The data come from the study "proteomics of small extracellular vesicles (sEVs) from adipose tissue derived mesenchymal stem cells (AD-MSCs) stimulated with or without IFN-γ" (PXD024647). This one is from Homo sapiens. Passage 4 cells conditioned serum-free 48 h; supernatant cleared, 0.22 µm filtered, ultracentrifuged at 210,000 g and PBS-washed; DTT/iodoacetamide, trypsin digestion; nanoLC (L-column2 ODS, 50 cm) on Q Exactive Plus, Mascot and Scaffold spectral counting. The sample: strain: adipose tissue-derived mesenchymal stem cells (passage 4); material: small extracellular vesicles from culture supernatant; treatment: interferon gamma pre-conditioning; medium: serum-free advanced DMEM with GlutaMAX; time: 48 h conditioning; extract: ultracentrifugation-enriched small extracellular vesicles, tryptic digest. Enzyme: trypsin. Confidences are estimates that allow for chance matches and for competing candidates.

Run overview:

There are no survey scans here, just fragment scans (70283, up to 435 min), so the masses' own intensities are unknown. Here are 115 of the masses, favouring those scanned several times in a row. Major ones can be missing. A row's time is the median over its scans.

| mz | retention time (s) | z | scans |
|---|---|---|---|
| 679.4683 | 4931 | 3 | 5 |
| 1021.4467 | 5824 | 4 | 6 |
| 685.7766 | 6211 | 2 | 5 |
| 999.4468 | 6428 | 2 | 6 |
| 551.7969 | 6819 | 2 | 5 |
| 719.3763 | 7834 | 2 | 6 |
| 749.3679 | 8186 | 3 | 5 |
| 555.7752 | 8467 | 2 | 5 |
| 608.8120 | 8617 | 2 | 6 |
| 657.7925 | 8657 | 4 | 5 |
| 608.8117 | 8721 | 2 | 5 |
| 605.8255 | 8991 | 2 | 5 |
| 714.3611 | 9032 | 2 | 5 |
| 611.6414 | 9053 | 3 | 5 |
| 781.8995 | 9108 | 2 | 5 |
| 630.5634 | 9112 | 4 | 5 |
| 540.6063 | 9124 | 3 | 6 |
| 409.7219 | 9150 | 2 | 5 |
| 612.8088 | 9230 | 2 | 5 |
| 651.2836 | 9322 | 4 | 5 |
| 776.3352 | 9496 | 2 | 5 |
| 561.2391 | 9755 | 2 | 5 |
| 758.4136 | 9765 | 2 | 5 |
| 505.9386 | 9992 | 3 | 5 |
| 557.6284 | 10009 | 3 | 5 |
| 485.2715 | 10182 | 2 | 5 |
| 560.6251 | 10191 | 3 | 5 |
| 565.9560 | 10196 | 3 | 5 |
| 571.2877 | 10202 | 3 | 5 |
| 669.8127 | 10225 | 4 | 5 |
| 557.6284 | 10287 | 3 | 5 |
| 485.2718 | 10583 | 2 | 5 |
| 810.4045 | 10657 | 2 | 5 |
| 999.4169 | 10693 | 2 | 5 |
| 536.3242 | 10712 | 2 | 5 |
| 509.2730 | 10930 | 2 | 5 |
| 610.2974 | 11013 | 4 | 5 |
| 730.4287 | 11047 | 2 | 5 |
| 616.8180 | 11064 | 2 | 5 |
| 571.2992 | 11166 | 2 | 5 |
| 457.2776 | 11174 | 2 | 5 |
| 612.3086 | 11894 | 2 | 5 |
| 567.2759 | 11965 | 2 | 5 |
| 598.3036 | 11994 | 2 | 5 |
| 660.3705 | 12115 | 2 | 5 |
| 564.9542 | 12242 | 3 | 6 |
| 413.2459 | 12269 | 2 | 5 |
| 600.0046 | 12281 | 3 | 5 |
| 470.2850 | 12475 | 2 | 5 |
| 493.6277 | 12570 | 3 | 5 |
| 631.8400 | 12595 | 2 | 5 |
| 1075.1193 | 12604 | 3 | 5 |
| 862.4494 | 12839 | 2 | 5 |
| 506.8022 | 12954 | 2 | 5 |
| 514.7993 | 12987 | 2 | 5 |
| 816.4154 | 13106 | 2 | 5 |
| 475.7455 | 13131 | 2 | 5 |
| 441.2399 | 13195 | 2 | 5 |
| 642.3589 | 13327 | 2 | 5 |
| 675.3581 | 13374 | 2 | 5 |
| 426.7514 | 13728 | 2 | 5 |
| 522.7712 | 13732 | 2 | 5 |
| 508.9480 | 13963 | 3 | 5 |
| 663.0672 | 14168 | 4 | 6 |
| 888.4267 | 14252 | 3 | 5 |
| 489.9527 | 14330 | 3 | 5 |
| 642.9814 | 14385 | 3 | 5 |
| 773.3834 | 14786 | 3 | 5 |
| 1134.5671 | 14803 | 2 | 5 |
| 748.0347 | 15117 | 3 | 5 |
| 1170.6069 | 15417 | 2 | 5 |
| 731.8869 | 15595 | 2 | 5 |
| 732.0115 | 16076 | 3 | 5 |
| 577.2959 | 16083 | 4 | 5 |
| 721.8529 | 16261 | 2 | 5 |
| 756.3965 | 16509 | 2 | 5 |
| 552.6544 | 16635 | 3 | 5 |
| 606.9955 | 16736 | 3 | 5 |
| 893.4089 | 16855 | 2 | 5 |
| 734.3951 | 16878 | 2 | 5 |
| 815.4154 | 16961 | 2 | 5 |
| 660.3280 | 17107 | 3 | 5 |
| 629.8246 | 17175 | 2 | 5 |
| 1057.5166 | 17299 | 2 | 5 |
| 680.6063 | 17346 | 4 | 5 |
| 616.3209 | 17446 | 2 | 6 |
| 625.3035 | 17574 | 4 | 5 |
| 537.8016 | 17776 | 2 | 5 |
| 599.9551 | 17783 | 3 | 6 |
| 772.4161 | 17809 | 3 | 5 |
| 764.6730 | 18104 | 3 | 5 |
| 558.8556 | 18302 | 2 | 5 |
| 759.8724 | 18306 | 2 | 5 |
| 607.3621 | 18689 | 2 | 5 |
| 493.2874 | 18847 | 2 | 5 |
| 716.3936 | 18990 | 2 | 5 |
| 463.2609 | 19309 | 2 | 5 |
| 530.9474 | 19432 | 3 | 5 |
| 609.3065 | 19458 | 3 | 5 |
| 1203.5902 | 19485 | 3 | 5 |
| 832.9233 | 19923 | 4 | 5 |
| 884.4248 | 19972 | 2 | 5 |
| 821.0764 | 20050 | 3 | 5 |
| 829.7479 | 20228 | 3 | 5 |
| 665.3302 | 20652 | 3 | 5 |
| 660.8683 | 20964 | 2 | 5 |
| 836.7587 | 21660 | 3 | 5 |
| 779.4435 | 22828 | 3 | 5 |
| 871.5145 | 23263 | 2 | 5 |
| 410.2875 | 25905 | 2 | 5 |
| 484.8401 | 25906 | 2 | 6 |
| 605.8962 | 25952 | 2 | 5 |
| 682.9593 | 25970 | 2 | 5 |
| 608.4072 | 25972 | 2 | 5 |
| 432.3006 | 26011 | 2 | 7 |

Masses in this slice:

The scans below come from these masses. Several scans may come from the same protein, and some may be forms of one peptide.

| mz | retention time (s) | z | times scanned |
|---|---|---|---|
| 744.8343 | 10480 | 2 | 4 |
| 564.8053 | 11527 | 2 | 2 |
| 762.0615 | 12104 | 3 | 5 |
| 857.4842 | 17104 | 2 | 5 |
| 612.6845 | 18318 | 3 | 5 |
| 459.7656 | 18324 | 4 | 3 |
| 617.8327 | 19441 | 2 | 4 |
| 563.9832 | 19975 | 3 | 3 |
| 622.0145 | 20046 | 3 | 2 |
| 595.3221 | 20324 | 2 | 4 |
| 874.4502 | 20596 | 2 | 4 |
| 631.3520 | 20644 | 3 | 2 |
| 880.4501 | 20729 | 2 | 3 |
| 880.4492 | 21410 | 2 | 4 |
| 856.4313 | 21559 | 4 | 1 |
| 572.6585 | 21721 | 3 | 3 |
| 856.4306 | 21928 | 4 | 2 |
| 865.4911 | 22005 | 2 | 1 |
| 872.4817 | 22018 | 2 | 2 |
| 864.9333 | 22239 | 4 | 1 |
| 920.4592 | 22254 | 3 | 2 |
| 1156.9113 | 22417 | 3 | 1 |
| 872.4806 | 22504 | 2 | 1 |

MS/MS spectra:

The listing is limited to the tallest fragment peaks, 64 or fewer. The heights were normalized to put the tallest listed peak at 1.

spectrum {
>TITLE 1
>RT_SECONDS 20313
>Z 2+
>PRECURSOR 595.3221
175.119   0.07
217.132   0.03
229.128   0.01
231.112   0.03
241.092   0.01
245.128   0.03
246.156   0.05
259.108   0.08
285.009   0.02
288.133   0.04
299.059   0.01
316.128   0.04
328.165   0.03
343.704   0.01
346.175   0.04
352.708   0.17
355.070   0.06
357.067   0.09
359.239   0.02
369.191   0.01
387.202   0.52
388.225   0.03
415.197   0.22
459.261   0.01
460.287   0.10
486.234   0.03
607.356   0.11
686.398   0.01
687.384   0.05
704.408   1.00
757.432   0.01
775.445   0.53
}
Ion assignments:
ion	m/z
y1 +R	175.119
y2 +A	246.156
y3 +I	359.239
y4 +T	460.287
y5 +F	607.356
y6 +P	704.408
y6^2+	352.708
y7 +A	775.445
y7^2+	388.225
b2 +(pyro)-QF	259.108
b3 +G	316.128
b4 +V	415.197
b5 +A	486.234
y2-17	229.128
y6-18	686.398
y6-17	687.384
y6-18^2+	343.704
y7-18	757.432
a2	231.112
a3	288.133
a4	387.202
internal PF-28	217.132
internal PF	245.128
internal PFT-18	328.165
internal PFT	346.175
internal PFTI	459.261
Match: (pyro)-QFGVAPFTIAR 99%
Source protein: Collagen alpha-3(VI) chain (COL6A3, P12111)

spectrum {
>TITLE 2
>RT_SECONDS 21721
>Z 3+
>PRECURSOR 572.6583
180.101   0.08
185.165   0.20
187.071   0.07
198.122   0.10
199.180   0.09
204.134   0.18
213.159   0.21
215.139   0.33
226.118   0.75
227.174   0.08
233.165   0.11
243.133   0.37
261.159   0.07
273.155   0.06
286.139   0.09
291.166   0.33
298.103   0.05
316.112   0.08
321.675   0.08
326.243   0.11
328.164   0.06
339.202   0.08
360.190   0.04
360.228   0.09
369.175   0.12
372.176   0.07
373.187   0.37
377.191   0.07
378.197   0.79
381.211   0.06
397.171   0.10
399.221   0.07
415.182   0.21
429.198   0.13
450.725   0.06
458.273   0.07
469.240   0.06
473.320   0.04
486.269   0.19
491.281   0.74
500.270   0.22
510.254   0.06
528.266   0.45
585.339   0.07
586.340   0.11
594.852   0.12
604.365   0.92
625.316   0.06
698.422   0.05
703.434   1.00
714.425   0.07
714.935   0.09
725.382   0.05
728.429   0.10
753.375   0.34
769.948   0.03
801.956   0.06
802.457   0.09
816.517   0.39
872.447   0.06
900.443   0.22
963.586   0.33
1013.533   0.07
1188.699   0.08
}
Ion assignments:
ion	m/z
y2 +GK	204.134
y3 +S	291.166
y4 +S	378.197
y5 +I	491.281
y6 +L	604.365
y7 +V	703.434
y8 +L	816.517
y9 +F	963.586
y11 +PQ	1188.699
y11^2+	594.852
b2 +IE	243.133
b3 +E	372.176
b4 +G	429.198
b5 +V	528.266
b6 +P	625.316
b7 +Q	753.375
b8 +F	900.443
b9 +L	1013.533
y3-18	273.155
y4-18	360.190
y11-17^2+	586.340
b5-18	510.254
a2	215.139
a5	500.270
a7	725.382
a8	872.447
internal LV-28	185.165
internal EG	187.071
internal PQ-28	198.122
internal LI-28	199.180
internal LV	213.159
internal PQ	226.118
internal LI	227.174
internal FL-28	233.165
internal FL	261.159
internal EGV	286.139
internal EEG-18	298.103
internal EEG	316.112
internal LVL	326.243
internal FLV	360.228
internal PQF	373.187
internal EEGV	415.182
internal PQFL	486.269
internal PQFLV	585.339
internal PQFLVL	698.422
Match: IEEGVPQFLVLISSGK 99%
Source protein: Collagen alpha-3(VI) chain (COL6A3, P12111)

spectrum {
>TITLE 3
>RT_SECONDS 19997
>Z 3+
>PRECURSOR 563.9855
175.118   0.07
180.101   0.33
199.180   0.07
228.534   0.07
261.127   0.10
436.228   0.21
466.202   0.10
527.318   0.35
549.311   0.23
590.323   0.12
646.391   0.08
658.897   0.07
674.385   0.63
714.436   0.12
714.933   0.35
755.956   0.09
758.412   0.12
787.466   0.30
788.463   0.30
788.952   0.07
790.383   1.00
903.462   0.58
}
Ion assignments:
ion	m/z
y1 +R	175.118
y3 +NF	436.228
y4 +I	549.311
y7 +D(-h2o)GS	790.383
y8 +L	903.462
b5	527.318
b6 +F	674.385
b7 +L	787.466
b14^2+	758.412
a6	646.391
b7 iso1	788.463
Match: KADIVFLLD(-h2o)GSINFR 70%; KADIVFLLDGS(-h2o)INFR 20%
Too few site-determining ions to place the modification firmly.
Source protein: Collagen alpha-3(VI) chain (COL6A3, P12111)

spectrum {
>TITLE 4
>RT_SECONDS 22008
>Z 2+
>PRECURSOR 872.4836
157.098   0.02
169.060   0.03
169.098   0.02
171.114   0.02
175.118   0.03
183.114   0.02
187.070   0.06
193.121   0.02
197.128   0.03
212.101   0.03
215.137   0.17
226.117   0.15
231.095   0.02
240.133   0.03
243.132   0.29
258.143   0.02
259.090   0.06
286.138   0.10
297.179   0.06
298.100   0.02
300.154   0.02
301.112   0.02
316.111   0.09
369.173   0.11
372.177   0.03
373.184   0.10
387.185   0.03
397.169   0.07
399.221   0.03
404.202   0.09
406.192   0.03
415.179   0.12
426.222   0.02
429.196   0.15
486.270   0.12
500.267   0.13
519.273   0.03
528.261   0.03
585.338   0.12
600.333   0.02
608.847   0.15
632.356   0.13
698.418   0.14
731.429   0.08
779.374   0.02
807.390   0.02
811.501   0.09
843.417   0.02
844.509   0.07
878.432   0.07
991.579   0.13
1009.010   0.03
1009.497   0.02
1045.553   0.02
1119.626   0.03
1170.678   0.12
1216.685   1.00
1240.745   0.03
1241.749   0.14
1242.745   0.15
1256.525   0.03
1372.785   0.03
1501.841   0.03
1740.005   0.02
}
Ion assignments:
ion	m/z
y4	406.192
y5 +I	519.273
y6 +L	632.356
y7 +V	731.429
y8 +L	844.509
y9 +F	991.579
y10 +Q	1119.626
y11 +P	1216.685
y11^2+	608.847
y13 +GV	1372.785
b2 +IE	243.132
b3 +E	372.177
b4 +G	429.196
b5 +V	528.261
y11-17^2+	600.333
a2	215.137
a5	500.267
internal GV	157.098
internal EG-18	169.060
internal EG	187.070
internal VP	197.128
internal PQ	226.117
internal EE-28	231.095
internal EE	259.090
internal EGV	286.138
internal EEG-18	298.100
internal EEG	316.111
internal PQF	373.184
internal EEGV	415.179
internal PQFL	486.270
internal PQFLV	585.338
internal PQFLVL	698.418
Match: IEEGVPQFLVLISS(fo)GK 45%; IEEGVPQFLVLIS(fo)SGK 45%
Too few site-determining ions to place the modification firmly.
Source protein: Collagen alpha-3(VI) chain (COL6A3, P12111)

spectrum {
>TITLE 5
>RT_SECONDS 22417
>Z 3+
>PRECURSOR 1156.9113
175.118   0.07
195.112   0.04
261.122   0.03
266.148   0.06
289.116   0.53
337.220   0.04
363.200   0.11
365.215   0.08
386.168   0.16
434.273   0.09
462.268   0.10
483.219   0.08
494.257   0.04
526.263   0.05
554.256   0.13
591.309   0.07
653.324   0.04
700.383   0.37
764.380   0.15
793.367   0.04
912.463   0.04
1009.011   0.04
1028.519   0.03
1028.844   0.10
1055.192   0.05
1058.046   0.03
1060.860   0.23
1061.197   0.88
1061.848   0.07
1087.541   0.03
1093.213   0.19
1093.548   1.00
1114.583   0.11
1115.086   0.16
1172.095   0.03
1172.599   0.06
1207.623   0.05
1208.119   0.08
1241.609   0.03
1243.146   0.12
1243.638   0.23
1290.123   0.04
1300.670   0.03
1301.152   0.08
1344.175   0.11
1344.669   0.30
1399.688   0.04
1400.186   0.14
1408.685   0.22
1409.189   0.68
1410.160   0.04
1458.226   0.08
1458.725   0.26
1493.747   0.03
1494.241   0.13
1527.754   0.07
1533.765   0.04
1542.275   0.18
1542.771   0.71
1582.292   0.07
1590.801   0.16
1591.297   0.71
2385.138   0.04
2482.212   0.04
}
Ion assignments:
ion	m/z
y1 +R	175.118
y6	700.383
y8 +PD	912.463
y14	1527.754
y14^2+	764.380
y19^2+	1058.046
y20^2+ +I	1114.583
y21^2+ +D	1172.095
y22^2+ +A	1207.623
y23^2+ +A	1243.146
y25^2+ +SD	1344.175
y26^2+ +E	1408.685
y27^2+ +V	1458.226
y28^2+ +A	1493.747
y29^2+ +P	1542.275
y30^2+ +P	1590.801
y30^3+	1060.860
y31^3+ +P	1093.213
b2 +(fo)-YP	289.116
b3 +P	386.168
b4 +P	483.219
b5 +A	554.256
b6 +V	653.324
y26-18^2+	1399.688
y26-17^2+	1400.186
y29-17^2+	1533.765
y30-17^2+	1582.292
a2	261.122
a5	526.263
internal PPA	266.148
internal PPPA	363.200
internal PPAV	365.215
internal PPPAV	462.268
internal PPAVE	494.257
internal PPPAVE	591.309
y20^2+ iso1	1115.086
y21^2+ iso1	1172.599
y22^2+ iso1	1208.119
y23^2+ iso1	1243.638
y25^2+ iso1	1344.669
y26^2+ iso1	1409.189
y27^2+ iso1	1458.725
Match: (fo)-YPPPAVESDAADIVFLIDSSEGVRPDGFAHIR 85%
Source protein: Collagen alpha-3(VI) chain (COL6A3, P12111)

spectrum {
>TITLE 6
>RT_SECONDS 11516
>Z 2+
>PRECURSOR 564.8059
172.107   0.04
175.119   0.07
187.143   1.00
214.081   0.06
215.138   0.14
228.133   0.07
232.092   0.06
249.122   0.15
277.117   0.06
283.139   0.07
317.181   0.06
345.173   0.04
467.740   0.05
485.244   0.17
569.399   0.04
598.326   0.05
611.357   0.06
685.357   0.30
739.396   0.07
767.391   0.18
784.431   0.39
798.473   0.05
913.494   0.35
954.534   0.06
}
Ion assignments:
ion	m/z
y1 +R	175.119
y5	485.244
y6 +L	598.326
y7 +S	685.357
y8 +V	784.431
y10 +GI	954.534
b3 +SSG	232.092
b4 +I	345.173
y8-17	767.391
b3-18	214.081
a4	317.181
Match: SSGIVSLGVGD(-h2o)R 85%
Source protein: Collagen alpha-3(VI) chain (COL6A3, P12111)

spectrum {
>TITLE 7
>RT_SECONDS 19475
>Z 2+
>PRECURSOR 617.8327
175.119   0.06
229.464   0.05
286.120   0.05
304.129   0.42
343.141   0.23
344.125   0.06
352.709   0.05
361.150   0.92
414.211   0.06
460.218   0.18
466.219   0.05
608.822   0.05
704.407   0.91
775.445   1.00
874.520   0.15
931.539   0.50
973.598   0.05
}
Relative to scan 1, this peptide measures about 45.02 Da heavier. Shared peaks include that scan's y1, y6, y6^2+ and y7. Moved by the same mass: that scan's b2 to 304.129, b3 to 361.150, b4 to 460.218.
Ion assignments:
ion	m/z
y1 +R	175.119
y6	704.407
y6^2+	352.709
y7 +A	775.445
y8 +V	874.520
y9 +G	931.539
b2 +(fo)-QF	304.129
b3 +G	361.150
b4 +V	460.218
b2-18	286.120
b3-18	343.141
b3-17	344.125
precursor-18^2+	608.822
Match: (fo)-QFGVAPFTIAR 90%
Source protein: Collagen alpha-3(VI) chain (COL6A3, P12111)

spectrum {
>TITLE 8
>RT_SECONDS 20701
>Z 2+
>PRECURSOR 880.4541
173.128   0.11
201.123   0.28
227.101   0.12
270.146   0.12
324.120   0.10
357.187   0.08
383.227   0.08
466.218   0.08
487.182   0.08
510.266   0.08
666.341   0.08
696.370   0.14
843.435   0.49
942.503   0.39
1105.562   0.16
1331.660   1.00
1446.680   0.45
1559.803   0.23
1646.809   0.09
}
Ion assignments:
ion	m/z
y4	510.266
y6 +SV	696.370
y7 +F	843.435
y8 +V	942.503
y9 +Y	1105.562
y11 +PE	1331.660
y11^2+	666.341
y12 +S(fo)	1446.680
y14 +SL	1646.809
b2 +IS	201.123
a2	173.128
internal PE	227.101
Match: ISLS(fo)PEYVFSVSTFR 90%
Source protein: Collagen alpha-3(VI) chain (COL6A3, P12111)

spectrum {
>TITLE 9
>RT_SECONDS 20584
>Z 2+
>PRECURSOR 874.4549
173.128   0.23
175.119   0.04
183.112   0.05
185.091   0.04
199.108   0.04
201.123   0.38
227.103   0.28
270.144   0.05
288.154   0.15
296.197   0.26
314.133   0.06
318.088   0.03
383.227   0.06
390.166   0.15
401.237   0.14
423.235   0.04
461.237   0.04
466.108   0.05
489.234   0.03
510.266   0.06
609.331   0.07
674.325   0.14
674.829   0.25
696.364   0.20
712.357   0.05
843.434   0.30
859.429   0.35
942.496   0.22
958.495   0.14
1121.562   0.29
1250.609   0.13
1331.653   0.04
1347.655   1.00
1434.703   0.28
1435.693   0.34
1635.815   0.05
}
Ion assignments: nothing assigned
Match: unidentified

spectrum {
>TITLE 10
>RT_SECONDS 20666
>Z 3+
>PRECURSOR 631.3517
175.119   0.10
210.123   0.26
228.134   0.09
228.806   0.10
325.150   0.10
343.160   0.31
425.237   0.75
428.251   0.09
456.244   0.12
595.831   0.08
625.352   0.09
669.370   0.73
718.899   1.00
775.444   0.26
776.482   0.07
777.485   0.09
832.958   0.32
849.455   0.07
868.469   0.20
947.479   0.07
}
Ion assignments:
ion	m/z
y1 +R	175.119
y7	849.455
y7^2+	425.237
y10^2+ +LLD	595.831
y11^2+ +F	669.370
y12^2+ +V	718.899
y13^2+ +I	775.444
y14^2+ +D	832.958
y15^2+ +A	868.469
b2 +(fo)-KA	228.134
b3 +D	343.160
b4 +I	456.244
y8-17	947.479
b2-18	210.123
b3-18	325.150
a4	428.251
precursor-18^3+	625.352
Match: (fo)-KADIVFLLDGSINFRR 85%
Source protein: Collagen alpha-3(VI) chain (COL6A3, P12111)

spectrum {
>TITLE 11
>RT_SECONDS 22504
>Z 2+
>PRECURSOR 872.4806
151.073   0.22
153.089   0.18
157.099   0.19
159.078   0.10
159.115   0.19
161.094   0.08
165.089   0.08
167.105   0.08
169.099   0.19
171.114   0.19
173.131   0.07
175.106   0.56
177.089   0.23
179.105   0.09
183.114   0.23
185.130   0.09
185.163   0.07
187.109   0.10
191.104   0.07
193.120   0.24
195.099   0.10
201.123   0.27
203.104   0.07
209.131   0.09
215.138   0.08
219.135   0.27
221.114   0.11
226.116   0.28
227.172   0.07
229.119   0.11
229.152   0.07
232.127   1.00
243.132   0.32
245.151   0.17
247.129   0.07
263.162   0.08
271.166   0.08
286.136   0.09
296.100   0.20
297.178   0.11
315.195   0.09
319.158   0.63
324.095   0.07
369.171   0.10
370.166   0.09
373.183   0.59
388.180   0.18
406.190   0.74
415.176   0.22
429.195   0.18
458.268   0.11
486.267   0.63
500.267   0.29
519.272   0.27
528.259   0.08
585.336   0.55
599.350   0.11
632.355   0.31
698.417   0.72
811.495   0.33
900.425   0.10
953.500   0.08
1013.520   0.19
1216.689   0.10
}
Ion assignments: nothing assigned
Match: unassigned

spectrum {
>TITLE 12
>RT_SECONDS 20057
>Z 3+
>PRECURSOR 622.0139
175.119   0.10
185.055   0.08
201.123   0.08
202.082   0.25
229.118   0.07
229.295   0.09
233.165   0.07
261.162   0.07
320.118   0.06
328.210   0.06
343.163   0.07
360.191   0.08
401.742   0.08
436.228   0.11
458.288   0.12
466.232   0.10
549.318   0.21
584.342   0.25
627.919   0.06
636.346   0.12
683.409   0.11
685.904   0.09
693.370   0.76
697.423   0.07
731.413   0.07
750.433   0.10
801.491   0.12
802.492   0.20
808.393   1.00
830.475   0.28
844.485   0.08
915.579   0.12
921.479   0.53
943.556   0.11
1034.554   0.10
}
Ion assignments:
ion	m/z
y1 +R	175.119
y3 +NF	436.228
y4 +I	549.318
y5 +S	636.346
y6 +G	693.370
y7 +D	808.393
y8 +L	921.479
y9 +L	1034.554
b5	584.342
b6 +V	683.409
b7 +F	830.475
b8 +L	943.556
internal SI	201.123
internal DI	229.118
internal FL-28	233.165
internal FL	261.162
Match: (fo)-KKADIVFLLDGSINFR 55%; KK(fo)ADIVFLLDGSINFR 15%; K(fo)KADIVFLLDGSINFR 10%
Too few site-determining ions to place the modification firmly.
Source protein: Collagen alpha-3(VI) chain (COL6A3, P12111)

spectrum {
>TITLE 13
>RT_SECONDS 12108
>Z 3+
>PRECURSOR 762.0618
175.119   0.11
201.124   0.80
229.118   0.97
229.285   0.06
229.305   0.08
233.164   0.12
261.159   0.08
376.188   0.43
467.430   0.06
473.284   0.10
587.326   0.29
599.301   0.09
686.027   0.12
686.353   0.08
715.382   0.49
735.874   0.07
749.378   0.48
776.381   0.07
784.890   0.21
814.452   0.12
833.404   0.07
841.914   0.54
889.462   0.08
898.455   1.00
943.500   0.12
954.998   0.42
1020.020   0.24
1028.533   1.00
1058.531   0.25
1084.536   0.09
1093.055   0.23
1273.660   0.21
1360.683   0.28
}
Ion assignments:
ion	m/z
y1 +R	175.119
y4 +AVQ	473.284
y5 +N	587.326
y6 +Q	715.382
y7 +V	814.452
y8 +E	943.500
y9 +D	1058.531
y11 +SK	1273.660
y12 +S	1360.683
y13^2+ +H	749.378
y14^2+ +A	784.890
y15^2+ +N	841.914
y16^2+ +L	898.455
y17^2+ +L	954.998
y18^2+ +F	1028.533
y18^3+	686.027
y19^2+ +E	1093.055
b2 +VE	229.118
b3 +F	376.188
b13^2+	735.874
y15-17^2+	833.404
y16-18^2+	889.462
y18-17^2+	1020.020
y19-17^2+	1084.536
a2	201.124
internal FL-28	233.164
internal FL	261.159
Match: VEFLLNAHSSKDEVQNAVQR 99%
Source protein: Collagen alpha-3(VI) chain (COL6A3, P12111)

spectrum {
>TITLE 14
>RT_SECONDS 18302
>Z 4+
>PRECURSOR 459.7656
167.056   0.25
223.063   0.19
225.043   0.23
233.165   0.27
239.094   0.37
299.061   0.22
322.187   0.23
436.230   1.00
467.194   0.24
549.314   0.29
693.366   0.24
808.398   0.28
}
Ion assignments:
ion	m/z
y2 +FR	322.187
y3 +N	436.230
y4 +I	549.314
y6 +GS	693.366
y7 +D	808.398
Match: KKADIVFLLDGSINFR 90%
Source protein: Collagen alpha-3(VI) chain (COL6A3, P12111)

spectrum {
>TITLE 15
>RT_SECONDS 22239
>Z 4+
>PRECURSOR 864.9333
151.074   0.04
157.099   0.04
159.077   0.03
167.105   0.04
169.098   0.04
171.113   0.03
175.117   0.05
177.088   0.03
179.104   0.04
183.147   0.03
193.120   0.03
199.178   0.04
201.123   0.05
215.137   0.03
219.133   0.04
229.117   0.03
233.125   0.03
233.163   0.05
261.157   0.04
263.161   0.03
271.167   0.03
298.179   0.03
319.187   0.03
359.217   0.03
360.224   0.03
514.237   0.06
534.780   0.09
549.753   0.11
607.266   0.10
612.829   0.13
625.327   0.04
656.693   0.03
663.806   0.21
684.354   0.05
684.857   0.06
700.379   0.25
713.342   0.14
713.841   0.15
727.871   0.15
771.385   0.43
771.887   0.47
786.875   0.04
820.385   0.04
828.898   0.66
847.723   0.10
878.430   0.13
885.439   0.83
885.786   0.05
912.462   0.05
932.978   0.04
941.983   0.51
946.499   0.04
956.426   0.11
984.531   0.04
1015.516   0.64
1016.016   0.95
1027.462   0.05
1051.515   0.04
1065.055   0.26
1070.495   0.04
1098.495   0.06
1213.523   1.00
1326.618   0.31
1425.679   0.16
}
Ion assignments: nothing assigned
Match: none found

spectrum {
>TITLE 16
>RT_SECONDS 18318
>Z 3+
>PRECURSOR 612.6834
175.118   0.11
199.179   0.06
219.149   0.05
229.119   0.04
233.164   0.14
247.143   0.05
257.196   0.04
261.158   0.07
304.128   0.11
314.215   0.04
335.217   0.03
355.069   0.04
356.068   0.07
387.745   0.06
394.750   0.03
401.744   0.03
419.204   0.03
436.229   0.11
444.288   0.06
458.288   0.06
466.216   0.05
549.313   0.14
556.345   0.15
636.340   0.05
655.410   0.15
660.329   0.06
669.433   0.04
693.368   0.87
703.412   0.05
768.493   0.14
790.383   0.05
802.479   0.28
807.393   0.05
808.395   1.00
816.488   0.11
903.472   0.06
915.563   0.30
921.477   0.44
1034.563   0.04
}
The same neutral mass as scan 14, in a different charge state and at about the same time. The peaks in common include scan 14's y3, y4, y6 and y7.
Ion assignments:
ion	m/z
y1 +R	175.118
y3 +NF	436.229
y4 +I	549.313
y5 +S	636.340
y6 +G	693.368
y7 +D	808.395
y8 +L	921.477
y9 +L	1034.563
b2 +KK	257.196
b5 +ADI	556.345
b6 +V	655.410
b7 +F	802.479
b7^2+	401.744
b8 +L	915.563
b8^2+	458.288
y3-17	419.204
y7-18	790.383
y8-18	903.472
internal VF-28	219.149
internal DI	229.119
internal FL-28	233.164
internal VF	247.143
internal FL	261.158
Match: KKADIVFLLDGSINFR 99%
Source protein: Collagen alpha-3(VI) chain (COL6A3, P12111)

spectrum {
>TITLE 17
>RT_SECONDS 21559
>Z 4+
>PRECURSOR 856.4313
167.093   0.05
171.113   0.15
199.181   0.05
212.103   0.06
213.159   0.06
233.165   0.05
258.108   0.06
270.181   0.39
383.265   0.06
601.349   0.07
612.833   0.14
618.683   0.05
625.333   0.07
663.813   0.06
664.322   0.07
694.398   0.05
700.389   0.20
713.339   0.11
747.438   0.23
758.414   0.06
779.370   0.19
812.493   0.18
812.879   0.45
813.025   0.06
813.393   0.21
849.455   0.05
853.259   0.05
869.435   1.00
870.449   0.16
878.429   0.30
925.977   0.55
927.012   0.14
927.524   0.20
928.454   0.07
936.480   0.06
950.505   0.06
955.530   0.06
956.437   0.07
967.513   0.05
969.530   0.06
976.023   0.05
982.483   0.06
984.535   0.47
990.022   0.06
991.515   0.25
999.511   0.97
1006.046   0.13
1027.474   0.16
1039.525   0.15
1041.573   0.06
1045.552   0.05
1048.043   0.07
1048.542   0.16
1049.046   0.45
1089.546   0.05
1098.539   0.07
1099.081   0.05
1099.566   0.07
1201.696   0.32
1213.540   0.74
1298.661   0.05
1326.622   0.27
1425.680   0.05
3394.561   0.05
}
Ion assignments:
ion	m/z
y6	700.389
y11^2+	612.833
y16^2+	869.435
y17^2+ +L	925.977
y18^2+ +F	999.511
y19^2+ +V	1049.046
b6	625.333
b9 +ESD	956.437
b10 +A	1027.474
b12 +AD	1213.540
b13 +I	1326.622
b14 +V	1425.680
internal AV	171.113
internal IV	213.159
internal DAA	258.108
Match: YPPPAVESDAADIVFLID(-h2o)SSEGVRPDGFAHIR 20%; YPPPAVESDAADIVFLIDSSE(-h2o)GVRPDGFAHIR 5%; YPPPAVESDAADIVFLIDS(-h2o)SEGVRPDGFAHIR 5%; YPPPAVESDAADIVFLIDSS(-h2o)EGVRPDGFAHIR 5%
Too few site-determining ions to place the modification firmly.
Source protein: Collagen alpha-3(VI) chain (COL6A3, P12111), if the peptide is right

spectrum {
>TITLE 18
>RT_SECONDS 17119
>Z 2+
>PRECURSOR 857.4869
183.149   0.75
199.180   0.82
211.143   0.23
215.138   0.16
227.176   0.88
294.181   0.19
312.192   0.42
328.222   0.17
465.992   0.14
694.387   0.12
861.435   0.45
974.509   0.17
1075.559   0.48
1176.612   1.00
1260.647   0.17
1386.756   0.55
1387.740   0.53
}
Ion assignments:
ion	m/z
y7	861.435
y8 +L	974.509
y9 +T	1075.559
y10 +T	1176.612
y12 +PI	1386.756
b2 +LL	227.176
b3 +T	328.222
a2	199.180
internal PI-28	183.149
internal PI	211.143
internal LT	215.138
internal LTP-18	294.181
internal LTP	312.192
Match: LLTPITTLTS(fo)EQIQK 25%; LLTPITTLT(fo)SEQIQK 10%
Too few site-determining ions to place the modification firmly.
Source protein: Collagen alpha-3(VI) chain (COL6A3, P12111), if the peptide is right

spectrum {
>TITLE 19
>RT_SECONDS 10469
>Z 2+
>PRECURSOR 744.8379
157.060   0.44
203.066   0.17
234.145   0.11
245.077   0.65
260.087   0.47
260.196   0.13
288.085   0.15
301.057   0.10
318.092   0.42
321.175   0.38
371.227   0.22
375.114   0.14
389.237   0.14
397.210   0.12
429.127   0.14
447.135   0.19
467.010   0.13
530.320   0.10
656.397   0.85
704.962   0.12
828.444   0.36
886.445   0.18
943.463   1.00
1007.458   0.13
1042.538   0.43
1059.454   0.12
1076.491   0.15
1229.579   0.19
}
Ion assignments:
ion	m/z
y2 +LK	260.196
y3 +E	389.237
y6 +PAV	656.397
y7 +D(cam)	828.444
y8 +D	943.463
y9 +V	1042.538
b2 +SD	203.066
b3 +D	318.092
b4 +E	447.135
y3-18	371.227
b4-18	429.127
internal DE	245.077
internal PAVE	397.210
Match: SDDEVDD(cam)PAVELK 75%
Source protein: Collagen alpha-3(VI) chain (COL6A3, P12111), if the peptide is right

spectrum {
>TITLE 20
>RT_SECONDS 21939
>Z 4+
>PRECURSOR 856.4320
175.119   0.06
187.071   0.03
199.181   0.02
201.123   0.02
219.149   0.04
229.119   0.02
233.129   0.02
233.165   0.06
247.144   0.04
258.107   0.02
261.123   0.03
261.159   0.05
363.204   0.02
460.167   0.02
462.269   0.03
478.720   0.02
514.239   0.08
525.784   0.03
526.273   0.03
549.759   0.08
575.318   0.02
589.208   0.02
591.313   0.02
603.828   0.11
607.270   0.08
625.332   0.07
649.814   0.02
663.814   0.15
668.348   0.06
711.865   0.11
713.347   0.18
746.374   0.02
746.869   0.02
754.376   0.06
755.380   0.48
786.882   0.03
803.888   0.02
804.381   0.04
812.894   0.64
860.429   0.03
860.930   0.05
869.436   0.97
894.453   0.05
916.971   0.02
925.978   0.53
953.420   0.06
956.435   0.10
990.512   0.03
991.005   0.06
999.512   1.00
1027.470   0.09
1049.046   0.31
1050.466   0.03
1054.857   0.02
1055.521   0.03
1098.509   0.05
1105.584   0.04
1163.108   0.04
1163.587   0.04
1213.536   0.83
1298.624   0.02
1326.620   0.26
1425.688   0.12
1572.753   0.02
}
Ion assignments:
ion	m/z
y1 +R	175.119
y8	894.453
y9^2+ +R	525.784
y10^2+ +V	575.318
y11^2+ +G	603.828
y12^2+ +E	668.348
y13^2+ +S	711.865
y14^2+ +S	755.380
y15^2+ +D	812.894
y16^2+ +I	869.436
y17^2+ +L	925.978
y18^2+ +F	999.512
y19^2+ +V	1049.046
y20^2+ +I	1105.584
y21^2+ +D	1163.108
y30^3+	1054.857
b2 +PY	261.123
b6	625.332
b7 +E	754.376
b9 +SD	956.435
b10 +A	1027.470
b11 +A	1098.509
b12 +D	1213.536
b13 +I	1326.620
b14 +V	1425.688
b15 +F	1572.753
y14-18^2+	746.374
y14-17^2+	746.869
y15-18^2+	803.888
y15-17^2+	804.381
y16-18^2+	860.429
y16-17^2+	860.930
y17-18^2+	916.971
y18-18^2+	990.512
y18-17^2+	991.005
a2	233.129
a13	1298.624
internal DA	187.071
internal VE-28	201.123
internal VF-28	219.149
internal VE	229.119
internal FL-28	233.165
internal VF	247.144
internal DAA	258.107
internal FL	261.159
Match: PYPPAVESDAADIVFLIDSSEGVRPD(-h2o)GFAHIR 50%; YPPPAVESDAADIVFLIDSSEGVRPD(-h2o)GFAHIR 20%
These differ by one swap of neighbours.

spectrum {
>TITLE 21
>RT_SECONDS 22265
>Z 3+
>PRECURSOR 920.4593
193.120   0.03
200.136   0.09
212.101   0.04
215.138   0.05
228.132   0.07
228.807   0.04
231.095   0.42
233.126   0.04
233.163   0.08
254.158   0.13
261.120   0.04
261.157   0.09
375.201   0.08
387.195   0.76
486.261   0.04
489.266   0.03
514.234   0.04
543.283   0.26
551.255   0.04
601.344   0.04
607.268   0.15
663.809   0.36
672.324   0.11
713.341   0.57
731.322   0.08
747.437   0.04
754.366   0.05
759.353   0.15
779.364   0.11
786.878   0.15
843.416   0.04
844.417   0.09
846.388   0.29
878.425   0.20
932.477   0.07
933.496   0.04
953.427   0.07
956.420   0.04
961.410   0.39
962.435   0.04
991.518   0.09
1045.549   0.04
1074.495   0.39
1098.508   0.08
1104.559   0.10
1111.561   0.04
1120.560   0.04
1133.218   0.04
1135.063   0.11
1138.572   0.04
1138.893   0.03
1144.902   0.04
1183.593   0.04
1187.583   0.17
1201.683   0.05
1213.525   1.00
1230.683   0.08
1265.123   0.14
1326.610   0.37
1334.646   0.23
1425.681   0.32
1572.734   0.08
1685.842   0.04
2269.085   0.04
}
Ion assignments:
ion	m/z
y2 +PD	231.095
y3 +R	387.195
y4 +V	486.261
y5 +G	543.283
y6 +E	672.324
y7 +S	759.353
y8 +S	846.388
y9 +D	961.410
y10 +I	1074.495
y11 +L	1187.583
y12 +F	1334.646
b2 +YP	261.120
b7	754.366
b9 +SD	956.420
b11 +AA	1098.508
b12 +D	1213.525
b13 +I	1326.610
b14 +V	1425.681
b15 +F	1572.734
b16 +L	1685.842
b24^2+	1265.123
a2	233.126
internal FL-28	233.163
internal RP	254.158
internal FL	261.157
internal FLID	489.266
Match: YPPPAVESDAADIVFLIDSSEGVRPD 90%; PYPPAVESDAADIVFLIDSSEGVRPD 10%
These differ by one swap of neighbours.
Source protein: Collagen alpha-3(VI) chain (COL6A3, P12111)

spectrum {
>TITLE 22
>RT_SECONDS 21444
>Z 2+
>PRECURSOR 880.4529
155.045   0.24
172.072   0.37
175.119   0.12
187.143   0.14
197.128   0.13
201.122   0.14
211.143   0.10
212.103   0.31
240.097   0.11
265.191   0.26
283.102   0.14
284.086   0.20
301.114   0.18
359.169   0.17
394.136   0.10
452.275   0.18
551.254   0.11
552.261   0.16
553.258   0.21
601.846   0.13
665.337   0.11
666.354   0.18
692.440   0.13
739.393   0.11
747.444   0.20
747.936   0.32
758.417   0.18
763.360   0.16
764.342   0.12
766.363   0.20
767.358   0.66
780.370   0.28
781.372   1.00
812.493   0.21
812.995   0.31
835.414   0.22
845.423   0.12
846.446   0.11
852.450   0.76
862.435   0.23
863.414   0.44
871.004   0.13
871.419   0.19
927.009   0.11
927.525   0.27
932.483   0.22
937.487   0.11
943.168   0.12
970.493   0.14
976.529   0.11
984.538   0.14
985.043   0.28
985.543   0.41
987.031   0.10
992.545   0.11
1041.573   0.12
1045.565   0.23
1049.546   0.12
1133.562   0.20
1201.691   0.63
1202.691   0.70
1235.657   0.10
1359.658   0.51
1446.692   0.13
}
Ion assignments:
ion	m/z
y1 +R	175.119
y7	871.419
y8 +V	970.493
y9 +Y	1133.562
y11 +PE	1359.658
y12 +S	1446.692
b2 +IS	201.122
Match: ISLSPEYVFS(fo)VSTFR 15%; ISLSPEYVFSVS(fo)TFR 15%; ISLSPEYVFSVST(fo)FR 5%
Too few site-determining ions to place the modification firmly.
Source protein: Collagen alpha-3(VI) chain (COL6A3, P12111), if the peptide is right

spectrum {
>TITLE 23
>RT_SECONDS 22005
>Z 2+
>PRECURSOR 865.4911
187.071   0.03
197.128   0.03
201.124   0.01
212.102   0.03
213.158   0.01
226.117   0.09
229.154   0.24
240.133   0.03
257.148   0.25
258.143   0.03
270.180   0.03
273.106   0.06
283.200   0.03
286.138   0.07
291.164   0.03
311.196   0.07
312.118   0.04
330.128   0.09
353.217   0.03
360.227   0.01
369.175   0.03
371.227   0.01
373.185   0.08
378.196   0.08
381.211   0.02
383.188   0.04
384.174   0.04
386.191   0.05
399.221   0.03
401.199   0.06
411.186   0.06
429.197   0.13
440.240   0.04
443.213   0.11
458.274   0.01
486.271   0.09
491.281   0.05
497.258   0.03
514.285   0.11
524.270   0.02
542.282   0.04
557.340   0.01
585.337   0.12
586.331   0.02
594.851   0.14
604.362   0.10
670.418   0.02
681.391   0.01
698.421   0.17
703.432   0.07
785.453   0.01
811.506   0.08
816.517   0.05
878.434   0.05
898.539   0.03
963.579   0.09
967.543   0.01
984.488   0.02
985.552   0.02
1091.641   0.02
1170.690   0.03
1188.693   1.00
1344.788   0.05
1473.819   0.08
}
Compared with scan 2, this peptide measures about 14.01 Da heavier. Recurring here: that scan's y4, y5, y6, y7, y8, y9, y11 and y11^2+. Moved by the same mass: that scan's b2 to 257.148, b3 to 386.191, b4 to 443.213, b5 to 542.282.
Ion assignments:
ion	m/z
y3 +SGK	291.164
y4 +S	378.196
y5 +I	491.281
y6 +L	604.362
y7 +V	703.432
y8 +L	816.517
y9 +F	963.579
y10 +Q	1091.641
y11 +P	1188.693
y11^2+	594.851
y13 +GV	1344.788
y14 +E	1473.819
b2 +IE(me)	257.148
b3 +E	386.191
b4 +G	443.213
b5 +V	542.282
y11-18	1170.690
y11-17^2+	586.331
b5-18	524.270
a2	229.154
a5	514.285
internal EG	187.071
internal VP	197.128
internal IS	201.124
internal LV	213.158
internal PQ	226.117
internal E(me)E	273.106
internal EGV	286.138
internal E(me)EG-18	312.118
internal E(me)EG	330.128
internal FLV	360.227
internal PQF	373.185
internal EGVP	383.188
internal E(me)EGV	429.197
internal PQFL	486.271
internal PQFLV	585.337
internal PQFLVL	698.421
Match: IE(me)EGVPQFLVLISSGK 90%
Source protein: Collagen alpha-3(VI) chain (COL6A3, P12111)

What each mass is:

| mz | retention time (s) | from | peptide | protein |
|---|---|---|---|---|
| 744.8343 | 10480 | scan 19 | SDDEVDD(cam)PAVELK (uncertain) | COL6A3, if the peptide is right |
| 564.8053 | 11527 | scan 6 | SSGIVSLGVGD(-h2o)R | COL6A3 |
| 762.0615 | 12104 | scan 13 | VEFLLNAHSSKDEVQNAVQR | COL6A3 |
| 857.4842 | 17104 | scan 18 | LLTPITTLTS(fo)EQIQK (only a guess) | COL6A3, if the peptide is right |
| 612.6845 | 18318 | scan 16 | KKADIVFLLDGSINFR | COL6A3 |
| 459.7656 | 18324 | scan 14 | KKADIVFLLDGSINFR | COL6A3 |
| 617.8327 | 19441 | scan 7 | (fo)-QFGVAPFTIAR | COL6A3 |
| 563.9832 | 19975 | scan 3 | KADIVFLLD(-h2o)GSINFR (site uncertain) | COL6A3 |
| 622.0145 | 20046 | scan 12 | (fo)-KKADIVFLLDGSINFR (site uncertain) | COL6A3 |
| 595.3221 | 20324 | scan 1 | (pyro)-QFGVAPFTIAR | COL6A3 |
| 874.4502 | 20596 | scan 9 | unknown | - |
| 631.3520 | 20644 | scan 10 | (fo)-KADIVFLLDGSINFRR | COL6A3 |
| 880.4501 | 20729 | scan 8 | ISLS(fo)PEYVFSVSTFR | COL6A3 |
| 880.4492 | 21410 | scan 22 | ISLSPEYVFS(fo)VSTFR (only a guess) | COL6A3, if the peptide is right |
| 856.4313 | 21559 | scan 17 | YPPPAVESDAADIVFLID(-h2o)SSEGVRPDGFAHIR (only a guess) | COL6A3, if the peptide is right |
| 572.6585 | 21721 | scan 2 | IEEGVPQFLVLISSGK | COL6A3 |
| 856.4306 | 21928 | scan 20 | PYPPAVESDAADIVFLIDSSEGVRPD(-h2o)GFAHIR (uncertain) | - |
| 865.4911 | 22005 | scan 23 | IE(me)EGVPQFLVLISSGK | COL6A3 |
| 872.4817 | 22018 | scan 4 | IEEGVPQFLVLISS(fo)GK (site uncertain) | COL6A3 |
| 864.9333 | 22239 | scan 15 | unknown | - |
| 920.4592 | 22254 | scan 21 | YPPPAVESDAADIVFLIDSSEGVRPD | COL6A3 |
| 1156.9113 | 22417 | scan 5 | (fo)-YPPPAVESDAADIVFLIDSSEGVRPDGFAHIR | COL6A3 |
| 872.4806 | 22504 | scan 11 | unknown | - |

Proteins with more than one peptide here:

- Scans 1, 2, 3, 4, 5, 6, 7, 8, 10, 12, 13, 14, 16, 21 and 23: 10 peptides of Collagen alpha-3(VI) chain (COL6A3, P12111). These scans cover residues 1282-1301, 1332-1347, 1361-1371, 1381-1395, 1425-1456, 1565-1576 and 1636-1652 of its 3177 residues. Scans 17, 18, 19 and 22 may belong here too.